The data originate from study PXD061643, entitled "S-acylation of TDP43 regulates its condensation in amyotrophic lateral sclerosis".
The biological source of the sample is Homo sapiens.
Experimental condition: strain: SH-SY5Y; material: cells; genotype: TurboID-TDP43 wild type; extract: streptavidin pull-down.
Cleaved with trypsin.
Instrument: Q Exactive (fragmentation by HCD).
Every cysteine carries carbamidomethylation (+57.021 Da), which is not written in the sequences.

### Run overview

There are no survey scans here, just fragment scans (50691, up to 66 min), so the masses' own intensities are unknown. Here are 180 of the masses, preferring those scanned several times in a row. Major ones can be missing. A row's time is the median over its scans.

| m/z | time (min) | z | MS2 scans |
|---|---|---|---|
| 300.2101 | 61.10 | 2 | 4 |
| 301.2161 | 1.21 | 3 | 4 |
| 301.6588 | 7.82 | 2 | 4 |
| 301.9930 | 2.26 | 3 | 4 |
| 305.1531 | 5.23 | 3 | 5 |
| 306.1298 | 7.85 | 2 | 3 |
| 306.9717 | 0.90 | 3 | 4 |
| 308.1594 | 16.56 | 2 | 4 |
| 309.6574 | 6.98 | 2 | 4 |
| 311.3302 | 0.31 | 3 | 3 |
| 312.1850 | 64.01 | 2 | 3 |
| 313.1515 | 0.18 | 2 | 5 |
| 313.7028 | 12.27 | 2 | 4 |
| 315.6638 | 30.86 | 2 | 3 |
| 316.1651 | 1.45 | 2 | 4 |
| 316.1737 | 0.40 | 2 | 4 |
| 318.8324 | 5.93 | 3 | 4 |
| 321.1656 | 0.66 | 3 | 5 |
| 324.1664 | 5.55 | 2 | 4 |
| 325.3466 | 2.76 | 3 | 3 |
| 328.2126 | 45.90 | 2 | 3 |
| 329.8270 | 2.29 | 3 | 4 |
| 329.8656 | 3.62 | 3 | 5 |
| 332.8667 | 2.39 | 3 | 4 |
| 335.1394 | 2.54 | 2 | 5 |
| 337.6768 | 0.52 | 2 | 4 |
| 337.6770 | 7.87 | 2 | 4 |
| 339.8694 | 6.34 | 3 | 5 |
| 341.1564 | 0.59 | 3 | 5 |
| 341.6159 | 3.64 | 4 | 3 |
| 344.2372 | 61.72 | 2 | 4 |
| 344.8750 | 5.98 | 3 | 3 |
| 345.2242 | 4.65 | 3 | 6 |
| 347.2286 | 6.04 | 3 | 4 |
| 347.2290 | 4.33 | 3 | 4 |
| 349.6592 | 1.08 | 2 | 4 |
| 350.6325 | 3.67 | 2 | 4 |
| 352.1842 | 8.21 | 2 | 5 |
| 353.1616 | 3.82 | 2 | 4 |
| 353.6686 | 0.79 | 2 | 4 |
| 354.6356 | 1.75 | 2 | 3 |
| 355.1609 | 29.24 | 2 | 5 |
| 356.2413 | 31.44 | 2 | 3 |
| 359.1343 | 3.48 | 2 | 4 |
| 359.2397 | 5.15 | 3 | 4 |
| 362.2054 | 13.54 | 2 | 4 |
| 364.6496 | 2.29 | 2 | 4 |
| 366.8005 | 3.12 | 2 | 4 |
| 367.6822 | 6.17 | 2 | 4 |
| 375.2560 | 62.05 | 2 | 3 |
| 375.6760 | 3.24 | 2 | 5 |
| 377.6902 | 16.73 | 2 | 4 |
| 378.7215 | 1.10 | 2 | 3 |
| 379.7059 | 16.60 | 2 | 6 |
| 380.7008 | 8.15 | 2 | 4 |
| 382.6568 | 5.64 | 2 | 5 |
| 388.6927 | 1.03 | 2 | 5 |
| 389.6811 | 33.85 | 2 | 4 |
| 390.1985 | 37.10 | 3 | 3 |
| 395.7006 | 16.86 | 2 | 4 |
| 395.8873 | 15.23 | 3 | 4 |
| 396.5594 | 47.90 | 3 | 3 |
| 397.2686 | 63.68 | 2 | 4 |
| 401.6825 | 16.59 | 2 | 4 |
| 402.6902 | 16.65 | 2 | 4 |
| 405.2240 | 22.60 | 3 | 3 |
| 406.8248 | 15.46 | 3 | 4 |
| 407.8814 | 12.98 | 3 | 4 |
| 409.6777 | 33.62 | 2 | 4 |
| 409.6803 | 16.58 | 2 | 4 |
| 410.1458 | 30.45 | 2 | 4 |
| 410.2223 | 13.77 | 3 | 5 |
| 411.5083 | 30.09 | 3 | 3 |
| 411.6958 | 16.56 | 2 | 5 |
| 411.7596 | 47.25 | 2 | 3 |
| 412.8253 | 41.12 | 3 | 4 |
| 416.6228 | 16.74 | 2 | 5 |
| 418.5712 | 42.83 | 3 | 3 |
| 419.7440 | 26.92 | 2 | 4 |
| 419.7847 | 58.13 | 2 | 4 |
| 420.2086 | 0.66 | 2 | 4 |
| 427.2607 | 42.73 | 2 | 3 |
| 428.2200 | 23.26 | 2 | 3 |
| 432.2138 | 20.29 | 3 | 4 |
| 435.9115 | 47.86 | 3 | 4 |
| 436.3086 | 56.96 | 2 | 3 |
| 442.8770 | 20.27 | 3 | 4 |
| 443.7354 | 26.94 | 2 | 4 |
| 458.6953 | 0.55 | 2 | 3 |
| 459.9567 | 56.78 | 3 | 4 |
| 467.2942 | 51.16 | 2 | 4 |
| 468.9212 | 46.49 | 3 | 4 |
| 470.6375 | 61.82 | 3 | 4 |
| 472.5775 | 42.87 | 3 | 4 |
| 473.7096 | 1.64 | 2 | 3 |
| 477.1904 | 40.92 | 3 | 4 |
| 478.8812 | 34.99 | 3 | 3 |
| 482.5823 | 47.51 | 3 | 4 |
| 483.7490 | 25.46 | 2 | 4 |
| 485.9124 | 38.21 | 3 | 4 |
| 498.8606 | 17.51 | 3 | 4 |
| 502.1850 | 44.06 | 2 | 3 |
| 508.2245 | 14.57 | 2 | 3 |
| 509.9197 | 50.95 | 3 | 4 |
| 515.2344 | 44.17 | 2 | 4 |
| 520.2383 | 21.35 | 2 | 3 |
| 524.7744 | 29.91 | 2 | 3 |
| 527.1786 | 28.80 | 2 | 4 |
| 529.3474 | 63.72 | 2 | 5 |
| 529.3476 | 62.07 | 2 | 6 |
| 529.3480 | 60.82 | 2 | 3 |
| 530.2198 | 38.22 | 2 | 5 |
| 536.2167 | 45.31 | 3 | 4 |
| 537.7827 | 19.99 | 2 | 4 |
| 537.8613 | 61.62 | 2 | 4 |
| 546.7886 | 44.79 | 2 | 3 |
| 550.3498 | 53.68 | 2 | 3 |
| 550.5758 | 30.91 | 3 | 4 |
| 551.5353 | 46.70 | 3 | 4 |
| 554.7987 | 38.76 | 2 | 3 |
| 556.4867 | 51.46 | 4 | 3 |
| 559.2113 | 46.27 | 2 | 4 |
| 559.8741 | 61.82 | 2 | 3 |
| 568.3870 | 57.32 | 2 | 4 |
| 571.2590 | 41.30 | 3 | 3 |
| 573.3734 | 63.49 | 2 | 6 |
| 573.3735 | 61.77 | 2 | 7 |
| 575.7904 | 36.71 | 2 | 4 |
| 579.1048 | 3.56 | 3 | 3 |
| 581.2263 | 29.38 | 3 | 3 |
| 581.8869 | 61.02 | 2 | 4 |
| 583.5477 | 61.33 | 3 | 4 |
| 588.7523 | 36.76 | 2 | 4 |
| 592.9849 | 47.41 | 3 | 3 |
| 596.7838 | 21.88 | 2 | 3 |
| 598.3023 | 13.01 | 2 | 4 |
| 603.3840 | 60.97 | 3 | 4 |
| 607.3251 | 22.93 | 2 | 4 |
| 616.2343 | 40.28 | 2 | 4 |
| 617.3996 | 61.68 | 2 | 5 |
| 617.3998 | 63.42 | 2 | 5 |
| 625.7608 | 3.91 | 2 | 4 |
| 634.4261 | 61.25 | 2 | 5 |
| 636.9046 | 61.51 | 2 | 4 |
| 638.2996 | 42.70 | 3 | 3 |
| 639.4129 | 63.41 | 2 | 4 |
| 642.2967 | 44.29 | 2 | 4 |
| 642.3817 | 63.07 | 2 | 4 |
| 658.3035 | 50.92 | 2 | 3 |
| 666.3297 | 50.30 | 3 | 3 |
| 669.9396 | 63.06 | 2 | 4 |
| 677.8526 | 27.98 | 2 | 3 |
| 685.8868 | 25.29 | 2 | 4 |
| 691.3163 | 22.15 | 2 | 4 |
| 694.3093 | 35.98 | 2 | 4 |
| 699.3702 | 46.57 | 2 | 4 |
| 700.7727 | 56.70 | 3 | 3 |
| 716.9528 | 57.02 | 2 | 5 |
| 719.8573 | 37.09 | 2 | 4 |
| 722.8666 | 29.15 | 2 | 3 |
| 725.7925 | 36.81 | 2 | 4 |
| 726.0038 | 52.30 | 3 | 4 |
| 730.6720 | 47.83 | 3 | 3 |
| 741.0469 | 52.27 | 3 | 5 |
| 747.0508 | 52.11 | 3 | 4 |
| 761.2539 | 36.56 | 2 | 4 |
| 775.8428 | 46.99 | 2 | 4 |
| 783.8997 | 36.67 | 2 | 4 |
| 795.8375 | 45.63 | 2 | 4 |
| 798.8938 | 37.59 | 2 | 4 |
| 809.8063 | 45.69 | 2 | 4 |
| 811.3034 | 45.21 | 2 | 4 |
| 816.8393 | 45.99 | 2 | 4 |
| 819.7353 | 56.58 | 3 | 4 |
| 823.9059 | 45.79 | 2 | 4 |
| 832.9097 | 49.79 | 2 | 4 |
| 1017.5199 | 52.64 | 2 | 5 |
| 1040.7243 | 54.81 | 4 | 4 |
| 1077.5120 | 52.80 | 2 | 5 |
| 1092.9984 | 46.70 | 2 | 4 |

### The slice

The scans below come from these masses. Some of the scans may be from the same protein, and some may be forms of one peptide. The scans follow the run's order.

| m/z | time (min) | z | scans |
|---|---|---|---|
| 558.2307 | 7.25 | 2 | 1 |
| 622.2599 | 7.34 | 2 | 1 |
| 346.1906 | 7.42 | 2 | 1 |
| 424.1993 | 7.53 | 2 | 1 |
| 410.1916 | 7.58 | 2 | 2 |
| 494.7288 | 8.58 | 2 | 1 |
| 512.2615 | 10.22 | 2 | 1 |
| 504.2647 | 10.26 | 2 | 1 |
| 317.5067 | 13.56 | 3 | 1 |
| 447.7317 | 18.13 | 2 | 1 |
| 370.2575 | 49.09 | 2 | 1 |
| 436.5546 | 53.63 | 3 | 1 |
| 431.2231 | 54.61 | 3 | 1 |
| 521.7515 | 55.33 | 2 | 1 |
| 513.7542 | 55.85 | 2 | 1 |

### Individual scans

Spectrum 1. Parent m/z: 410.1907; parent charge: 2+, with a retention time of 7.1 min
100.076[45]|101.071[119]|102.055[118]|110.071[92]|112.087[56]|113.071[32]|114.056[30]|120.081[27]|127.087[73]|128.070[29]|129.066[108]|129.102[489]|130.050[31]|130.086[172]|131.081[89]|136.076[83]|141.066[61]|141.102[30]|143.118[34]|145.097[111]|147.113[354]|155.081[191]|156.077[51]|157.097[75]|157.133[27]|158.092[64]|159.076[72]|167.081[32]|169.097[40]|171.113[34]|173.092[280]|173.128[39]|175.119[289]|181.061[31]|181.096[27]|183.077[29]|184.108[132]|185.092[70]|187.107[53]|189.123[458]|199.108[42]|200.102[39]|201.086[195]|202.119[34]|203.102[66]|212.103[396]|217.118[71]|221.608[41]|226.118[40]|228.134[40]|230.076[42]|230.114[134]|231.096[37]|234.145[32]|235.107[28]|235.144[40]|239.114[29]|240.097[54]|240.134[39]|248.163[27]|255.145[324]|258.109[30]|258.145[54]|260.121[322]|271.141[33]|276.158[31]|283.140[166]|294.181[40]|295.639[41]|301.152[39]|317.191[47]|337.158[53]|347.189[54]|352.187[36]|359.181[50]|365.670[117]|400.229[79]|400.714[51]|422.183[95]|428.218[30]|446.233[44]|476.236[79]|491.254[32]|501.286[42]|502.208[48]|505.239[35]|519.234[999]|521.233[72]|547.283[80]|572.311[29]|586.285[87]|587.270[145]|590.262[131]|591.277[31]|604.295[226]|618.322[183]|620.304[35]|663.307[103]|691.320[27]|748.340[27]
First choice: AGTAPSCR
Chance of being right: 90%
Fragment annotation: 519.234 -> y4, 212.103 -> b3-H2O, 260.121 -> y4++, 175.119 -> y1, 283.140 -> b4-H2O, 230.114 -> b3, 101.071 -> a2, 365.670 -> y7-H2O++, 129.066 -> b2, 422.183 -> y3, 158.092 -> y1-NH3, 112.087 -> imm. R-NH3, 337.158 -> y6-H2O++, 502.208 -> y4-NH3, 295.639 -> y5++, 301.152 -> b4, 202.119 -> a3, 691.320 -> y6, 748.340 -> y7

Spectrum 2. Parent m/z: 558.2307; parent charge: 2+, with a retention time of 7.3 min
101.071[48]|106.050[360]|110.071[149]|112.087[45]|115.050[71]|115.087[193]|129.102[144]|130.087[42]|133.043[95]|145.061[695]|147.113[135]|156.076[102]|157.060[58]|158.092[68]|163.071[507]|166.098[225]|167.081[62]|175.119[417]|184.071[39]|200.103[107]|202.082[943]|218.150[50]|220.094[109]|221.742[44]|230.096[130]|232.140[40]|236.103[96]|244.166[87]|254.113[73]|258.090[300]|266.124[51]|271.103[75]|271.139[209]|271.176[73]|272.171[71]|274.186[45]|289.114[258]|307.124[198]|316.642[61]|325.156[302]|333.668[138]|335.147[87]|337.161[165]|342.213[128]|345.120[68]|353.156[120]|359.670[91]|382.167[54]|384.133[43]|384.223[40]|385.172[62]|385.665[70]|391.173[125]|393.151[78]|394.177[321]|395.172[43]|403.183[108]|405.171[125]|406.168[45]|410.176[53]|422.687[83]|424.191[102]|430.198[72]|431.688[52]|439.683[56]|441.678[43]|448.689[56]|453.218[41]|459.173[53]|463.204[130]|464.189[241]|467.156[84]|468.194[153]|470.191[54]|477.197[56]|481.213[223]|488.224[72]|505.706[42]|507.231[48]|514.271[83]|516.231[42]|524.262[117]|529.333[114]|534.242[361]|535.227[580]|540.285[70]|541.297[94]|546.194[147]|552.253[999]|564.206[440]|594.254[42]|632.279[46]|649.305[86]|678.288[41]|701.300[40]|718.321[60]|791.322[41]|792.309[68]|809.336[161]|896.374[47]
First choice: QSHGAAPCSGGS
Chance of being right: 99%
Fragment annotation: 552.253 -> b6, 202.082 -> y3-H2O, 145.061 -> y2-H2O, 535.227 -> b6-NH3, 163.071 -> y2, 564.206 -> y6, 534.242 -> b6-H2O, 106.050 -> y1, 325.156 -> b7++, 258.090 -> internal-PC, 289.114 -> y4-H2O, 464.189 -> b5-NH3, 481.213 -> b5, 307.124 -> y4, 337.161 -> internal-HGAA, 809.336 -> b8, 468.194 -> b10-H2O++, 110.071 -> imm. H, 546.194 -> y6-H2O, 463.204 -> b5-H2O, 230.096 -> internal-PC-CO, 405.171 -> b8++, 353.156 -> b3, 220.094 -> y3, 200.103 -> internal-GAA, 133.043 -> imm. C(cam), 335.147 -> b3-H2O, 649.305 -> b7, 467.156 -> y5, 393.151 -> b4-NH3, 115.050 -> internal-GG, 345.120 -> internal-PCS, 792.309 -> b8-NH3, 316.642 -> b7-NH3++, 448.689 -> b9++, 477.197 -> b10++, 439.683 -> b9-H2O++, 410.176 -> b4, 266.124 -> internal-HGA, 101.071 -> a1, 896.374 -> b9, 632.279 -> b7-NH3, 441.678 -> y10-H2O++, 505.706 -> b11++, 453.218 -> a5, 791.322 -> b8-H2O

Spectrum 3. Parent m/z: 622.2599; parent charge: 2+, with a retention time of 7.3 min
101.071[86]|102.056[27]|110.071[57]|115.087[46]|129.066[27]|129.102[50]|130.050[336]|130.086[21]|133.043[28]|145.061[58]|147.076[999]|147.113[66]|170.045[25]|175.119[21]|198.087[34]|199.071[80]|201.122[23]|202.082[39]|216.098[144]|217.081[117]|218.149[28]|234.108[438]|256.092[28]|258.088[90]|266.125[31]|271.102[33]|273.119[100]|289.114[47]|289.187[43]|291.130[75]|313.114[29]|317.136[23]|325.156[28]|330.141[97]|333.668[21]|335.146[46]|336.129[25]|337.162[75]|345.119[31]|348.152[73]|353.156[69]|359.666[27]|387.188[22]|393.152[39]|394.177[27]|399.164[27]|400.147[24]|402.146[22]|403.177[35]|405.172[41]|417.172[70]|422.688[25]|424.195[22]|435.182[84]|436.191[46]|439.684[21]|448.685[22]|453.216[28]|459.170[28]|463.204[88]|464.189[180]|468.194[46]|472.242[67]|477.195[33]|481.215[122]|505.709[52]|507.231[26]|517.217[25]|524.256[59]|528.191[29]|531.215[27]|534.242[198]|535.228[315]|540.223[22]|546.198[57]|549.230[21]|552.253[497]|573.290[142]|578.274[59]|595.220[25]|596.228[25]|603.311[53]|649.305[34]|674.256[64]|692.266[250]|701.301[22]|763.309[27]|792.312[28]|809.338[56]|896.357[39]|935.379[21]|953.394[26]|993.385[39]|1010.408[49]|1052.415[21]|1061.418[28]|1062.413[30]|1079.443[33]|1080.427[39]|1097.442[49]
Compared with scan 2, this peptide measures about 128.06 Da heavier. Shared peaks include that scan's b6, b7, b7++, b8, b8++, b9++, b10++ and b11++. Moved by the same mass: that scan's y1 to 234.108 (y2 here), y2 to 291.130 (y3 here), y3 to 348.152 (y4 here), y4 to 435.182 (y5 here), y5 to 595.220 (y6 here).
First choice: QSHGAAPCSGGSQ
Chance of being right: 99%
Fragment annotation: 147.076 -> y1, 552.253 -> b6, 234.108 -> y2, 130.050 -> y1-NH3, 535.228 -> b6-NH3, 692.266 -> y7, 534.242 -> b6-H2O, 464.189 -> b5-NH3, 216.098 -> b2, 481.215 -> b5, 217.081 -> y2-NH3, 273.119 -> y3-H2O, 330.141 -> y4-H2O, 258.088 -> internal-PC, 463.204 -> b5-H2O, 101.071 -> a1, 435.182 -> y5, 199.071 -> b2-NH3, 337.162 -> internal-HGAA, 291.130 -> y3, 348.152 -> y4, 417.172 -> y5-H2O, 353.156 -> b3, 674.256 -> y7-H2O, 524.256 -> a6, 145.061 -> internal-SG, 546.198 -> internal-PCSGGS, 110.071 -> imm. H, 809.338 -> b8, 505.709 -> b11++, 1010.408 -> b11, 1097.442 -> b12, 289.114 -> internal-SGGS, 335.146 -> b3-H2O, 468.194 -> b10-H2O++, 405.172 -> b8++, 993.385 -> b11-NH3, 202.082 -> internal-SGG, 393.152 -> b4-NH3, 649.305 -> b7, 198.087 -> b2-H2O, 477.195 -> b10++, 266.125 -> internal-HGA, 133.043 -> imm. C(cam), 325.156 -> b7++, 792.312 -> b8-NH3, 129.066 -> y1-H2O, 763.309 -> y8, 953.394 -> b10, 595.220 -> y6, 336.129 -> b3-NH3, 540.223 -> b12-H2O++, 402.146 -> internal-PCSG, 448.685 -> b9++, 439.684 -> b9-H2O++, 549.230 -> b12++, 935.379 -> b10-H2O

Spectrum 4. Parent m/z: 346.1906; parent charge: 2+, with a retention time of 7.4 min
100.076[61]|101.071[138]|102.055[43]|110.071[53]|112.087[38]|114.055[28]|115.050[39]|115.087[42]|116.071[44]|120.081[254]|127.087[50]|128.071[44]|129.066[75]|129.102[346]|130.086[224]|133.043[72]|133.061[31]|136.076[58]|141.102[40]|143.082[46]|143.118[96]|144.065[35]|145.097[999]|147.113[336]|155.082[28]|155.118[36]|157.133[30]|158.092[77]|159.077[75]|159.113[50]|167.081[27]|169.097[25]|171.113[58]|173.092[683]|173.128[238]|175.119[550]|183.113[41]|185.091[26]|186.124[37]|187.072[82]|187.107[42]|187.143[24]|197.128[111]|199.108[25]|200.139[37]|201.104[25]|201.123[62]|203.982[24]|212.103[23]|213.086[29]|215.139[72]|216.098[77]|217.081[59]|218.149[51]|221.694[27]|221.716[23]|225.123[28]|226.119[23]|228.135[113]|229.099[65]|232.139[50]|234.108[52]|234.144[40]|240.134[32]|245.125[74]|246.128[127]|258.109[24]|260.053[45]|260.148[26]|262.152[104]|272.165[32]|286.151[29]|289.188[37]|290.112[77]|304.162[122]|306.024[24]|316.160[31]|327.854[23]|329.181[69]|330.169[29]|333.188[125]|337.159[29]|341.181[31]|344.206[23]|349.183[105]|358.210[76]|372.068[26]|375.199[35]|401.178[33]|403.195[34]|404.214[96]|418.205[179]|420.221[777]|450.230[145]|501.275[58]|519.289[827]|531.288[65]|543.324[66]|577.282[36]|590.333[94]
First choice: TAVSASR
Chance of being right: 99%
Fragment annotation: 145.097 -> a2, 519.289 -> y5, 420.221 -> y4, 173.092 -> b2, 175.119 -> y1, 333.188 -> y3, 262.152 -> y2, 143.118 -> internal-AV-CO, 158.092 -> y1-NH3, 159.077 -> internal-SA, 245.125 -> y2-NH3, 329.181 -> internal-AVSA, 171.113 -> internal-AV, 501.275 -> y5-H2O, 159.113 -> internal-VS-CO, 187.107 -> internal-VS, 112.087 -> imm. R-NH3, 403.195 -> y4-NH3, 341.181 -> b4-H2O, 316.160 -> y3-NH3, 155.082 -> b2-H2O, 260.148 -> y5++, 169.097 -> internal-VS-H2O

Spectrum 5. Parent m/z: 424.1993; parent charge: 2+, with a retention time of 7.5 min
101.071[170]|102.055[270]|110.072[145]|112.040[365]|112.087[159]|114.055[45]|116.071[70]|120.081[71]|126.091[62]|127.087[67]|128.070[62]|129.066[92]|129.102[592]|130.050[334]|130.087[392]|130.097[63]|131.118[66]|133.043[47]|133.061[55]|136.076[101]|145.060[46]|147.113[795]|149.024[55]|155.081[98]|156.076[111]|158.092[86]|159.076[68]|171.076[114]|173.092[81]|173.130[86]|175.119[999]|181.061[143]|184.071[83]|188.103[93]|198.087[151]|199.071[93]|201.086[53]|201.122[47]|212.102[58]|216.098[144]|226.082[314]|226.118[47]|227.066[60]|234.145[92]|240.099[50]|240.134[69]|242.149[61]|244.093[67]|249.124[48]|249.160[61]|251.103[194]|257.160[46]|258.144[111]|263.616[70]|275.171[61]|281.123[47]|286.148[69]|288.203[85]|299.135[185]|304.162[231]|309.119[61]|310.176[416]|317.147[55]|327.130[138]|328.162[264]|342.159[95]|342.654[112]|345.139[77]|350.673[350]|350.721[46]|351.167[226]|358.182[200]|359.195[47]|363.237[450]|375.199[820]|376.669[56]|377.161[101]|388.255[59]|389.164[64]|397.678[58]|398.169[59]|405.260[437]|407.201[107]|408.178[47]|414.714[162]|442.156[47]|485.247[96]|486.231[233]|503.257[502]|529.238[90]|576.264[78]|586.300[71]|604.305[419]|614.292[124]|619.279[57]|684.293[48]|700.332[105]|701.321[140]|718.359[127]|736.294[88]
First choice: (ac)-SNTQAER
Chance of being right: 99%
Fragment annotation: 175.119 -> y1, 375.199 -> y3, 503.257 -> y4, 604.305 -> y5, 350.673 -> y6-H2O++, 130.050 -> b1, 226.082 -> b2-H2O, 102.055 -> a1, 486.231 -> y4-NH3, 304.162 -> y2, 351.167 -> y6-NH3++, 101.071 -> imm. Q, 112.087 -> imm. R-NH3, 216.098 -> a2, 701.321 -> y6-NH3, 327.130 -> b3-H2O, 700.332 -> y6-H2O, 485.247 -> y4-H2O, 158.092 -> y1-NH3, 345.139 -> b3, 586.300 -> y5-H2O, 286.148 -> y2-H2O, 244.093 -> b2, 227.066 -> b2-NH3, 317.147 -> a3

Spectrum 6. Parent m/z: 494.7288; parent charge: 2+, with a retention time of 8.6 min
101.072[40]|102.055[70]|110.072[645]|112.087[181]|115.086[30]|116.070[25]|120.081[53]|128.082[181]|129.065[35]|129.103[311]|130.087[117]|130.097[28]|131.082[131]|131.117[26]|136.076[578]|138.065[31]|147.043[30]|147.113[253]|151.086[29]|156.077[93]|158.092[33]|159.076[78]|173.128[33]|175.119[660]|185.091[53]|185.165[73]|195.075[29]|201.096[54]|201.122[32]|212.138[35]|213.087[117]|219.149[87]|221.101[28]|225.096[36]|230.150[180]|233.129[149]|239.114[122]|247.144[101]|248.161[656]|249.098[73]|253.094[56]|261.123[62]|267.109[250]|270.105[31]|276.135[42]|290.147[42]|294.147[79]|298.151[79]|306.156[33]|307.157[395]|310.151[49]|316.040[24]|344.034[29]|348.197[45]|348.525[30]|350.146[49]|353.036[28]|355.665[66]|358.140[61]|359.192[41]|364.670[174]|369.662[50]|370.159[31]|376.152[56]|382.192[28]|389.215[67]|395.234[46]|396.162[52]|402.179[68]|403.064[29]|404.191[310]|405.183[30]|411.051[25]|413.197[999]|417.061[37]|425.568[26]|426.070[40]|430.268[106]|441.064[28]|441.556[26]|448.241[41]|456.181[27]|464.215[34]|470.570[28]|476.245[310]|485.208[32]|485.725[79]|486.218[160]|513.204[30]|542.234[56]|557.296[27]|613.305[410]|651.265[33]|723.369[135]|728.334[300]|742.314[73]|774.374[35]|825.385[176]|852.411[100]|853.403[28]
First choice: YPDHSVDR
Chance of being right: 99%
Fragment annotation: 413.197 -> y7++, 175.119 -> y1, 110.072 -> imm. H, 136.076 -> imm. Y, 613.305 -> y5, 307.157 -> y5++, 404.191 -> y7-H2O++, 476.245 -> y4, 728.334 -> y6, 112.087 -> imm. R-NH3, 825.385 -> y7, 364.670 -> y6++, 486.218 -> parent-NH3++, 233.129 -> a2, 213.087 -> internal-PD, 298.151 -> y5-H2O++, 485.725 -> parent-H2O++, 389.215 -> y3, 355.665 -> y6-H2O++, 261.123 -> b2, 358.140 -> b3-H2O, 253.094 -> internal-DH, 376.152 -> b3, 185.091 -> internal-PD-CO, 350.146 -> internal-PDH, 290.147 -> y2, 158.092 -> y1-NH3

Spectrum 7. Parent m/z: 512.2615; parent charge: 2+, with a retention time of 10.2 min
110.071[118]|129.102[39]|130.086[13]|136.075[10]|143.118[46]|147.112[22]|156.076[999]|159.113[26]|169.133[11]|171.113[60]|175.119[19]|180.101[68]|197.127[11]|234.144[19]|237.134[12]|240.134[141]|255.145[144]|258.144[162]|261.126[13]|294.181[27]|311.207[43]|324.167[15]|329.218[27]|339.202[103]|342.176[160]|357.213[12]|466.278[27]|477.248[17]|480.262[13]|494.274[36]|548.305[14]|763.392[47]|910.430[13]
First choice: IM(ox)SQSQVSK
Chance of being right: 90%
Fragment annotation: 763.392 -> y7, 129.102 -> y1-H2O, 147.112 -> y1, 234.144 -> y2, 548.305 -> y5, 130.086 -> y1-NH3, 480.262 -> parent-CH4SO++, 261.126 -> b2, 910.430 -> y8, 197.127 -> b2-CH4SO

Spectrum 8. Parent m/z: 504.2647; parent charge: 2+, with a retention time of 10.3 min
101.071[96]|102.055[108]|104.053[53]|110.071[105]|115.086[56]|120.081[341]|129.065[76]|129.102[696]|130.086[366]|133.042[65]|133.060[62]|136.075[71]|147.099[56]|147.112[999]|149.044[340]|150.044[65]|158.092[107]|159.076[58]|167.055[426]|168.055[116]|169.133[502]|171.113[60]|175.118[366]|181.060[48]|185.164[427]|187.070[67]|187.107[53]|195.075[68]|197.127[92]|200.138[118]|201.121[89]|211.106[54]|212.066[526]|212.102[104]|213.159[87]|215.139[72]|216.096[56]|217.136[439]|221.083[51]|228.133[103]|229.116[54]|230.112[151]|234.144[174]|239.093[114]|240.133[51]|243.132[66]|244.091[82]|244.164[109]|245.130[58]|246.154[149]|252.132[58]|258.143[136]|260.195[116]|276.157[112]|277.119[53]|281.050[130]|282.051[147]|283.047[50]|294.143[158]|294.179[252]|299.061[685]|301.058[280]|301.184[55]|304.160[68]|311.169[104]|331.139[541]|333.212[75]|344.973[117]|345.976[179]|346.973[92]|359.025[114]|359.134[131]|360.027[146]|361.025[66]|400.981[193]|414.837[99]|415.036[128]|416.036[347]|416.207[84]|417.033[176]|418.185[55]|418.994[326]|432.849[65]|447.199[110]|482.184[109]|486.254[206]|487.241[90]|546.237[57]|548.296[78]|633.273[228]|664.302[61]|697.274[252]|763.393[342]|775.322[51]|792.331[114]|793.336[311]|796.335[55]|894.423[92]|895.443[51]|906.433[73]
Compared with scan 7, the neutral mass is about 15.99 Da lighter. Recurring here: scan 7's y1, y2, y5 and y7. Shifted by that mass: scan 7's b2 to 245.130, y8 to 894.423.
First choice: IMSQSQVSK
Chance of being right: 99%
Fragment annotation: 147.112 -> y1, 129.102 -> y1-H2O, 217.136 -> a2, 130.086 -> y1-NH3, 763.393 -> y7, 234.144 -> y2, 101.071 -> imm. Q, 894.423 -> y8, 548.296 -> y5, 333.212 -> y3, 245.130 -> b2, 104.053 -> imm. M

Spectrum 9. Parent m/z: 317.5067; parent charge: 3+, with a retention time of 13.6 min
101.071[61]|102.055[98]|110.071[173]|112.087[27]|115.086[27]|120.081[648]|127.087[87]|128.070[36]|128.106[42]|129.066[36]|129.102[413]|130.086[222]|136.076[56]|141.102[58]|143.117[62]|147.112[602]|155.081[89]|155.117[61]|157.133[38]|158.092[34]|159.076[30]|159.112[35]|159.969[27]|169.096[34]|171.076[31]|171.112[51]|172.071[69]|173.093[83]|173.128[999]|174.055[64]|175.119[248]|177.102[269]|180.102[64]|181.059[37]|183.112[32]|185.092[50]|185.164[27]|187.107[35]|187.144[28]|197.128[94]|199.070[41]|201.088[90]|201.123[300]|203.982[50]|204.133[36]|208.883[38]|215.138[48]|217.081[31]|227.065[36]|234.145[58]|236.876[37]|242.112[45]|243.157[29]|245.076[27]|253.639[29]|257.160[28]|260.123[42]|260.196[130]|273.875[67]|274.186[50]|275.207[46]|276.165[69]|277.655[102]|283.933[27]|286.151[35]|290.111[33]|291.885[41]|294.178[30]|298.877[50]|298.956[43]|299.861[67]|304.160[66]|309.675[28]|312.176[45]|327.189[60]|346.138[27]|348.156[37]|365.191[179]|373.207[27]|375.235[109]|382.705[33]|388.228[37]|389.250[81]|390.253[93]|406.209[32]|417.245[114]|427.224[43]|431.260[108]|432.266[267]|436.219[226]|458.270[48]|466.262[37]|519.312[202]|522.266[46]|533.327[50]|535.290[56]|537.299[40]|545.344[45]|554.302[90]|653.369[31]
First choice: PAEVHLER
Chance of being right: 90%
Fragment annotation: 175.119 -> y1, 110.071 -> imm. H, 417.245 -> y3, 277.655 -> y4++, 102.055 -> imm. E, 554.302 -> y4, 304.160 -> y2, 327.189 -> y5++, 141.102 -> a2, 427.224 -> y7++, 286.151 -> y2-H2O, 169.096 -> b2, 158.092 -> y1-NH3, 382.705 -> y6-H2O++, 653.369 -> y5, 112.087 -> imm. R-NH3

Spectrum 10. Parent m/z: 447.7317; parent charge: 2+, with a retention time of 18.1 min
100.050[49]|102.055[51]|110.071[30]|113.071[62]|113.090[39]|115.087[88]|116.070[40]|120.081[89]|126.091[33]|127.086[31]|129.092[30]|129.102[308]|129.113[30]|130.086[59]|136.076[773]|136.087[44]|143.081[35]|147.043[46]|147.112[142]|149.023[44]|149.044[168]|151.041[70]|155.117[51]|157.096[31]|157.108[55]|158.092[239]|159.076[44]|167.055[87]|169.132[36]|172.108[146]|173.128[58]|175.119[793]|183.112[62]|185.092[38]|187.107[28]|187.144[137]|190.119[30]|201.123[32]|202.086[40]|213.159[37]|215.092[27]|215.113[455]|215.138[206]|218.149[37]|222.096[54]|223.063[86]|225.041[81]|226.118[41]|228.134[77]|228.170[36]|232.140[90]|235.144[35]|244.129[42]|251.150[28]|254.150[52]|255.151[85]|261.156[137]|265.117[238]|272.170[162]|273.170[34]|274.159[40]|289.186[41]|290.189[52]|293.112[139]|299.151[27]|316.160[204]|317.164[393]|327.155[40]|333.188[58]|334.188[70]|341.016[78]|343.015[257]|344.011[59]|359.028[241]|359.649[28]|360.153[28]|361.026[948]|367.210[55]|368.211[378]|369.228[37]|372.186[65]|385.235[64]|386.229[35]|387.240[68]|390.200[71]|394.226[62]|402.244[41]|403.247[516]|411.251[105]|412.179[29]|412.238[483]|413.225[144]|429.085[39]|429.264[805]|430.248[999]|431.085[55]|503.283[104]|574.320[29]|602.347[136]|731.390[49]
First choice: YEVLENK
Chance of being right: 90%
Fragment annotation: 136.076 -> imm. Y, 129.102 -> y1-H2O, 265.117 -> a2, 147.112 -> y1, 293.112 -> b2, 261.156 -> y2, 602.347 -> y5, 503.283 -> y4, 390.200 -> y3, 372.186 -> y3-H2O, 130.086 -> y1-NH3, 102.055 -> imm. E, 731.390 -> y6, 244.129 -> y2-NH3

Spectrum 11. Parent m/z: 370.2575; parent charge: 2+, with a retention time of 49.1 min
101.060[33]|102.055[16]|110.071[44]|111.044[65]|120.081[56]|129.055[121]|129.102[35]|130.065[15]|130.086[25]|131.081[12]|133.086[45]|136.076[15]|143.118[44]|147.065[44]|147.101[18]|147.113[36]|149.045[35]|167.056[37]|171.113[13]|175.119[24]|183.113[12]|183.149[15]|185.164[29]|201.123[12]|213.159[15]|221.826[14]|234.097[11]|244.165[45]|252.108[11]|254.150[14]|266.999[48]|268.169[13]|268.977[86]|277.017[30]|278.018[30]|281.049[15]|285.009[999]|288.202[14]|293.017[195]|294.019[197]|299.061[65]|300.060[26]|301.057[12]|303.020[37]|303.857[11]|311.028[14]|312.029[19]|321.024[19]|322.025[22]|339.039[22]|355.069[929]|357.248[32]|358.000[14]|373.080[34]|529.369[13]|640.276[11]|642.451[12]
First choice: GLVLLPK
Chance of being right: 85%
Fragment annotation: 244.165 -> y2, 143.118 -> a2, 147.113 -> y1, 129.102 -> y1-H2O, 357.248 -> y3, 130.086 -> y1-NH3, 171.113 -> b2

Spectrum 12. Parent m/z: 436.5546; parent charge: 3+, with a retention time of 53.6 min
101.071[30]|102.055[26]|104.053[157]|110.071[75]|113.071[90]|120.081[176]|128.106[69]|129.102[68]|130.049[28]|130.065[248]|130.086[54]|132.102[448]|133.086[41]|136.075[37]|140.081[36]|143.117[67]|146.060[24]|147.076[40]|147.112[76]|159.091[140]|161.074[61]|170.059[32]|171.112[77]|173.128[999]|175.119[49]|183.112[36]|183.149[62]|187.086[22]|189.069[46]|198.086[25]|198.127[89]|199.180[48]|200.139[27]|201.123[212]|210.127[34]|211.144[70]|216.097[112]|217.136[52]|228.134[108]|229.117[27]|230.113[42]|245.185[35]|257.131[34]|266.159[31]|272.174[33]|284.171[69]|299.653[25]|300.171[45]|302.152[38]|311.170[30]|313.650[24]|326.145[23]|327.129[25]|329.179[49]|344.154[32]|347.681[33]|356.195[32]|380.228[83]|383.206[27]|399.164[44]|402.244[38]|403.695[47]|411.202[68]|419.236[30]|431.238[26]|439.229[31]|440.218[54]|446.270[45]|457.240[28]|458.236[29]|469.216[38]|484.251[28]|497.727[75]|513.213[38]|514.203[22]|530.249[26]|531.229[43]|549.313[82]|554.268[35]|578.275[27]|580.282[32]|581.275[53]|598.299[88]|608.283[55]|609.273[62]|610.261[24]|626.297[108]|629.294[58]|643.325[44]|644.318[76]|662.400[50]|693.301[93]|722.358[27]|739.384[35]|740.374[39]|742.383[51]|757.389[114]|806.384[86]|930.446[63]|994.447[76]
First choice: SIIGMIDM(ox)FHK
Chance of being right: 99%
Fragment annotation: 173.128 -> a2, 201.123 -> b2, 120.081 -> imm. F, 104.053 -> imm. M, 693.301 -> y5, 806.384 -> y6, 147.112 -> y1, 994.447 -> y8, 497.727 -> y8++, 110.071 -> imm. H, 284.171 -> y2, 129.102 -> y1-H2O, 930.446 -> y8-CH4SO, 130.086 -> y1-NH3, 581.275 -> b10++, 742.383 -> y6-CH4SO, 403.695 -> y6++, 469.216 -> y7++, 302.152 -> internal-IGM, 183.112 -> b2-H2O, 554.268 -> y9++, 266.159 -> y2-H2O, 578.275 -> y4, 431.238 -> y3

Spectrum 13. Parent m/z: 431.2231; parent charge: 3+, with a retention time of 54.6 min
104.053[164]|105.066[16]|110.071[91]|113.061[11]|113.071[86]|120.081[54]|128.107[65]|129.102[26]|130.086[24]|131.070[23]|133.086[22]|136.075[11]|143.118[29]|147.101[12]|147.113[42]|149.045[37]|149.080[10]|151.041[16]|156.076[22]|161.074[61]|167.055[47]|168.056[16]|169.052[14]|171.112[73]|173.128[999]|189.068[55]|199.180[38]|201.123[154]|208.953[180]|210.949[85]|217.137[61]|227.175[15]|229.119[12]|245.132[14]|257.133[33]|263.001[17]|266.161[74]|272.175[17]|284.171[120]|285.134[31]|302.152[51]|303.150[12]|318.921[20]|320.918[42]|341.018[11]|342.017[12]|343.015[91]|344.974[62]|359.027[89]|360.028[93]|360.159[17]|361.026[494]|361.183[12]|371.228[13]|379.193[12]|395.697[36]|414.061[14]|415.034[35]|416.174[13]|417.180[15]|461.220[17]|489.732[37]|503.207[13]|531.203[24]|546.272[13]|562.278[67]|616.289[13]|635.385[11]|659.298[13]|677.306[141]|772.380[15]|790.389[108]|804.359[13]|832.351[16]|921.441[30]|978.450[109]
Against scan 12, this peptide measures about 15.99 Da lighter. Shared peaks include that scan's b2, y1 and y2. Moved by the same mass, divided by the ion's charge: that scan's y4 to 562.278, y5 to 677.306, y6 to 790.389, y6++ to 395.697, y7++ to 461.220.
First choice: SIIGMIDMFHK
Chance of being right: 99%
Fragment annotation: 173.128 -> a2, 104.053 -> imm. M, 201.123 -> b2, 677.306 -> y5, 284.171 -> y2, 978.450 -> y8, 790.389 -> y6, 110.071 -> imm. H, 266.161 -> y2-H2O, 171.112 -> internal-IG, 562.278 -> y4, 161.074 -> internal-GM-CO, 217.137 -> internal-MI-CO, 189.068 -> internal-GM, 120.081 -> imm. F, 302.152 -> internal-IGM, 147.113 -> y1, 199.180 -> internal-II-CO, 489.732 -> y8++, 395.697 -> y6++, 285.134 -> internal-FH, 921.441 -> y7, 143.118 -> internal-IG-CO, 129.102 -> y1-H2O, 531.203 -> internal-DMFH, 130.086 -> y1-NH3, 461.220 -> y7++, 360.159 -> internal-MID, 772.380 -> y6-H2O, 417.180 -> internal-GMID, 227.175 -> internal-II, 245.132 -> internal-MI, 371.228 -> b4, 546.272 -> y9++, 416.174 -> internal-MFH, 659.298 -> y5-H2O, 229.119 -> internal-ID

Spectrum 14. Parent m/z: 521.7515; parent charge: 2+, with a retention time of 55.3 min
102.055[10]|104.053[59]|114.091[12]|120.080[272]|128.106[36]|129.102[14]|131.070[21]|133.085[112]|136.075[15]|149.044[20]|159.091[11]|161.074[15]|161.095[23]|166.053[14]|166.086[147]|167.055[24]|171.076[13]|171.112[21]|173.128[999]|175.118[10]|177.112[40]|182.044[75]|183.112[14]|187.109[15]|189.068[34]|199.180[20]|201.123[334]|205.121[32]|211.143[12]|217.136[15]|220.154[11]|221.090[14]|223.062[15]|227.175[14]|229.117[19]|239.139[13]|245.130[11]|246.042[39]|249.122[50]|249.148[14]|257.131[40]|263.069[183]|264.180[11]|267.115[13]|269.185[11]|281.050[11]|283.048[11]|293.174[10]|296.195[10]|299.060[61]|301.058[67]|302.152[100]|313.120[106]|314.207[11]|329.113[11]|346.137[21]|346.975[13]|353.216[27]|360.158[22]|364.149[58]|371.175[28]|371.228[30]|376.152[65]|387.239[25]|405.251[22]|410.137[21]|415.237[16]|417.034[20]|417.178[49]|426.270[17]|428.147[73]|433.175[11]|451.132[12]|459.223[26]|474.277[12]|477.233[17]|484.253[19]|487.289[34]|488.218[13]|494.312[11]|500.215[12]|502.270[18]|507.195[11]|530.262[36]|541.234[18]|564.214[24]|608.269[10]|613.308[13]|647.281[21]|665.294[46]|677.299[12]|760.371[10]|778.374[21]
Against scan 12, this peptide measures about 265.15 Da lighter. Recurring here: scan 12's b2. Shifted by that mass: scan 12's y3 to 166.086 (y1 here), y4 to 313.120 (y2 here), y5 to 428.147 (y3 here), y6 to 541.234 (y4 here).
First choice: SIIGMIDM(ox)F
Chance of being right: 99%
Fragment annotation: 173.128 -> a2, 201.123 -> b2, 120.080 -> imm. F, 263.069 -> internal-DM(ox), 166.086 -> y1, 313.120 -> y2, 302.152 -> internal-IGM, 428.147 -> y3, 376.152 -> internal-IDM(ox), 104.053 -> imm. M, 364.149 -> y3-CH4SO, 249.122 -> y2-CH4SO, 417.178 -> internal-GMID, 665.294 -> y6-CH4SO, 189.068 -> internal-GM, 371.228 -> b4, 353.216 -> b4-H2O, 360.158 -> internal-MID, 171.112 -> internal-IG, 778.374 -> y7-CH4SO, 410.137 -> y3-H2O, 199.180 -> internal-II-CO, 484.253 -> b5-H2O, 229.117 -> internal-ID, 541.234 -> y4, 502.270 -> b5, 477.233 -> y4-CH4SO, 415.237 -> internal-IIGM, 217.136 -> internal-MI-CO, 161.074 -> internal-GM-CO, 183.112 -> b2-H2O, 227.175 -> internal-II, 474.277 -> a5, 245.130 -> internal-MI, 314.207 -> b3, 507.195 -> internal-MIDM(ox), 296.195 -> b3-H2O, 608.269 -> y5-CH4SO

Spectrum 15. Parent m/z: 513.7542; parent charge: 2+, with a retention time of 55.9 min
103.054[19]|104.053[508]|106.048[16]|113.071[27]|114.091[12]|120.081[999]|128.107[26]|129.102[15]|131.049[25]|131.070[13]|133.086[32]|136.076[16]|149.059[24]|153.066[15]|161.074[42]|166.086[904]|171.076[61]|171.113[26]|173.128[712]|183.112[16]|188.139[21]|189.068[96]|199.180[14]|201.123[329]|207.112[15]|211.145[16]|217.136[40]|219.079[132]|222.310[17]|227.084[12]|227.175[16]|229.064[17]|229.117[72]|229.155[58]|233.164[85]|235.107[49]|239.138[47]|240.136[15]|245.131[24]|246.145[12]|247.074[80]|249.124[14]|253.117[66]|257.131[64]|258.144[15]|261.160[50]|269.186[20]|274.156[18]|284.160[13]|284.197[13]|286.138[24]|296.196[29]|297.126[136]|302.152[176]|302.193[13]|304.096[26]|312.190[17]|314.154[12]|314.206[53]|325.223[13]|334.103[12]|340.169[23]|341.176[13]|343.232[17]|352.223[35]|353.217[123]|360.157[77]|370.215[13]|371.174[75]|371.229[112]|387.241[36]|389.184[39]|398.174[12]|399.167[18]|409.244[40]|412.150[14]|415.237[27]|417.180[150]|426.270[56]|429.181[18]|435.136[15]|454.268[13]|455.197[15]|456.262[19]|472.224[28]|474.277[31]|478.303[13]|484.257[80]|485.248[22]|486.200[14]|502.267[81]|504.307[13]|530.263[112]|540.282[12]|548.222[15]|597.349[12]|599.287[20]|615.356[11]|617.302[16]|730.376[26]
Compared with scan 14, the neutral mass is about 15.99 Da lighter. The peaks in common include that scan's b2, b3, b4, b5 and y1. Shifted by that mass: that scan's y2 to 297.126, y3 to 412.150.
First choice: SIIGMIDMF
Chance of being right: 99%
Fragment annotation: 120.081 -> imm. F, 166.086 -> y1, 173.128 -> a2, 104.053 -> imm. M, 201.123 -> b2, 302.152 -> internal-IGM, 417.180 -> internal-GMID, 297.126 -> y2, 219.079 -> internal-DM-CO, 353.217 -> b4-H2O, 371.229 -> b4, 189.068 -> internal-GM, 502.267 -> b5, 247.074 -> internal-DM, 484.257 -> b5-H2O, 360.157 -> internal-MID, 229.117 -> internal-ID, 314.206 -> b3, 161.074 -> internal-GM-CO, 217.136 -> internal-MI-CO, 474.277 -> a5, 296.196 -> b3-H2O, 415.237 -> internal-IIGM, 730.376 -> b7, 171.113 -> internal-IG, 245.131 -> internal-MI, 343.232 -> a4, 227.175 -> internal-II, 183.112 -> b2-H2O, 412.150 -> y3, 199.180 -> internal-II-CO, 284.197 -> internal-IIG, 615.356 -> b6

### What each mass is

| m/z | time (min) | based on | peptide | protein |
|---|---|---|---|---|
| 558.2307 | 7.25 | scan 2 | QSHGAAPCSGGS | S100A7 (or a close relative) |
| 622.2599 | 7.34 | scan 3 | QSHGAAPCSGGSQ | S100A7 (or a close relative) |
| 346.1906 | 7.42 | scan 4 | TAVSASR | MRE11 |
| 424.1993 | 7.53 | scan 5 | (ac)-SNTQAER | S100A7 (or a close relative) |
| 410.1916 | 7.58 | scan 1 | AGTAPSCR | CORO7 |
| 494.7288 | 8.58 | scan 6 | YPDHSVDR | SAFB |
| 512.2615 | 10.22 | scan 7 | IM(ox)SQSQVSK | MRE11 |
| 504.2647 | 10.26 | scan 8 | IMSQSQVSK | MRE11 |
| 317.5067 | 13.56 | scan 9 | PAEVHLER | MDC1 |
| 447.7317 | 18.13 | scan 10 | YEVLENK | SMC2 |
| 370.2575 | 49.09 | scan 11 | GLVLLPK | CORO7 |
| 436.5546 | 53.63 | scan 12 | SIIGMIDM(ox)FHK | S100A7 (or a close relative) |
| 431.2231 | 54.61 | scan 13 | SIIGMIDMFHK | S100A7 (or a close relative) |
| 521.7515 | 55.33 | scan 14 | SIIGMIDM(ox)F | S100A7 (or a close relative) |
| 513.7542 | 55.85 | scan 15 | SIIGMIDMF | S100A7 (or a close relative) |

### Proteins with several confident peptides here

- Scans 1 and 11: 2 peptides of Coronin-7 (CORO7, P57737). These scans cover residues 28-35 and 781-787 of its 925 residues.
- Scans 2, 3, 5, 12, 13, 14 and 15: 5 peptides of Protein S100-A7 (S100A7, P31151). These scans cover residues 2-19 and 89-101 of its 101 residues. Each could also come from a close relative.
- Scans 4, 7 and 8: 2 peptides of Double-strand break repair protein MRE11 (MRE11, P49959). These scans cover residues 610-616 and 674-682 of its 708 residues.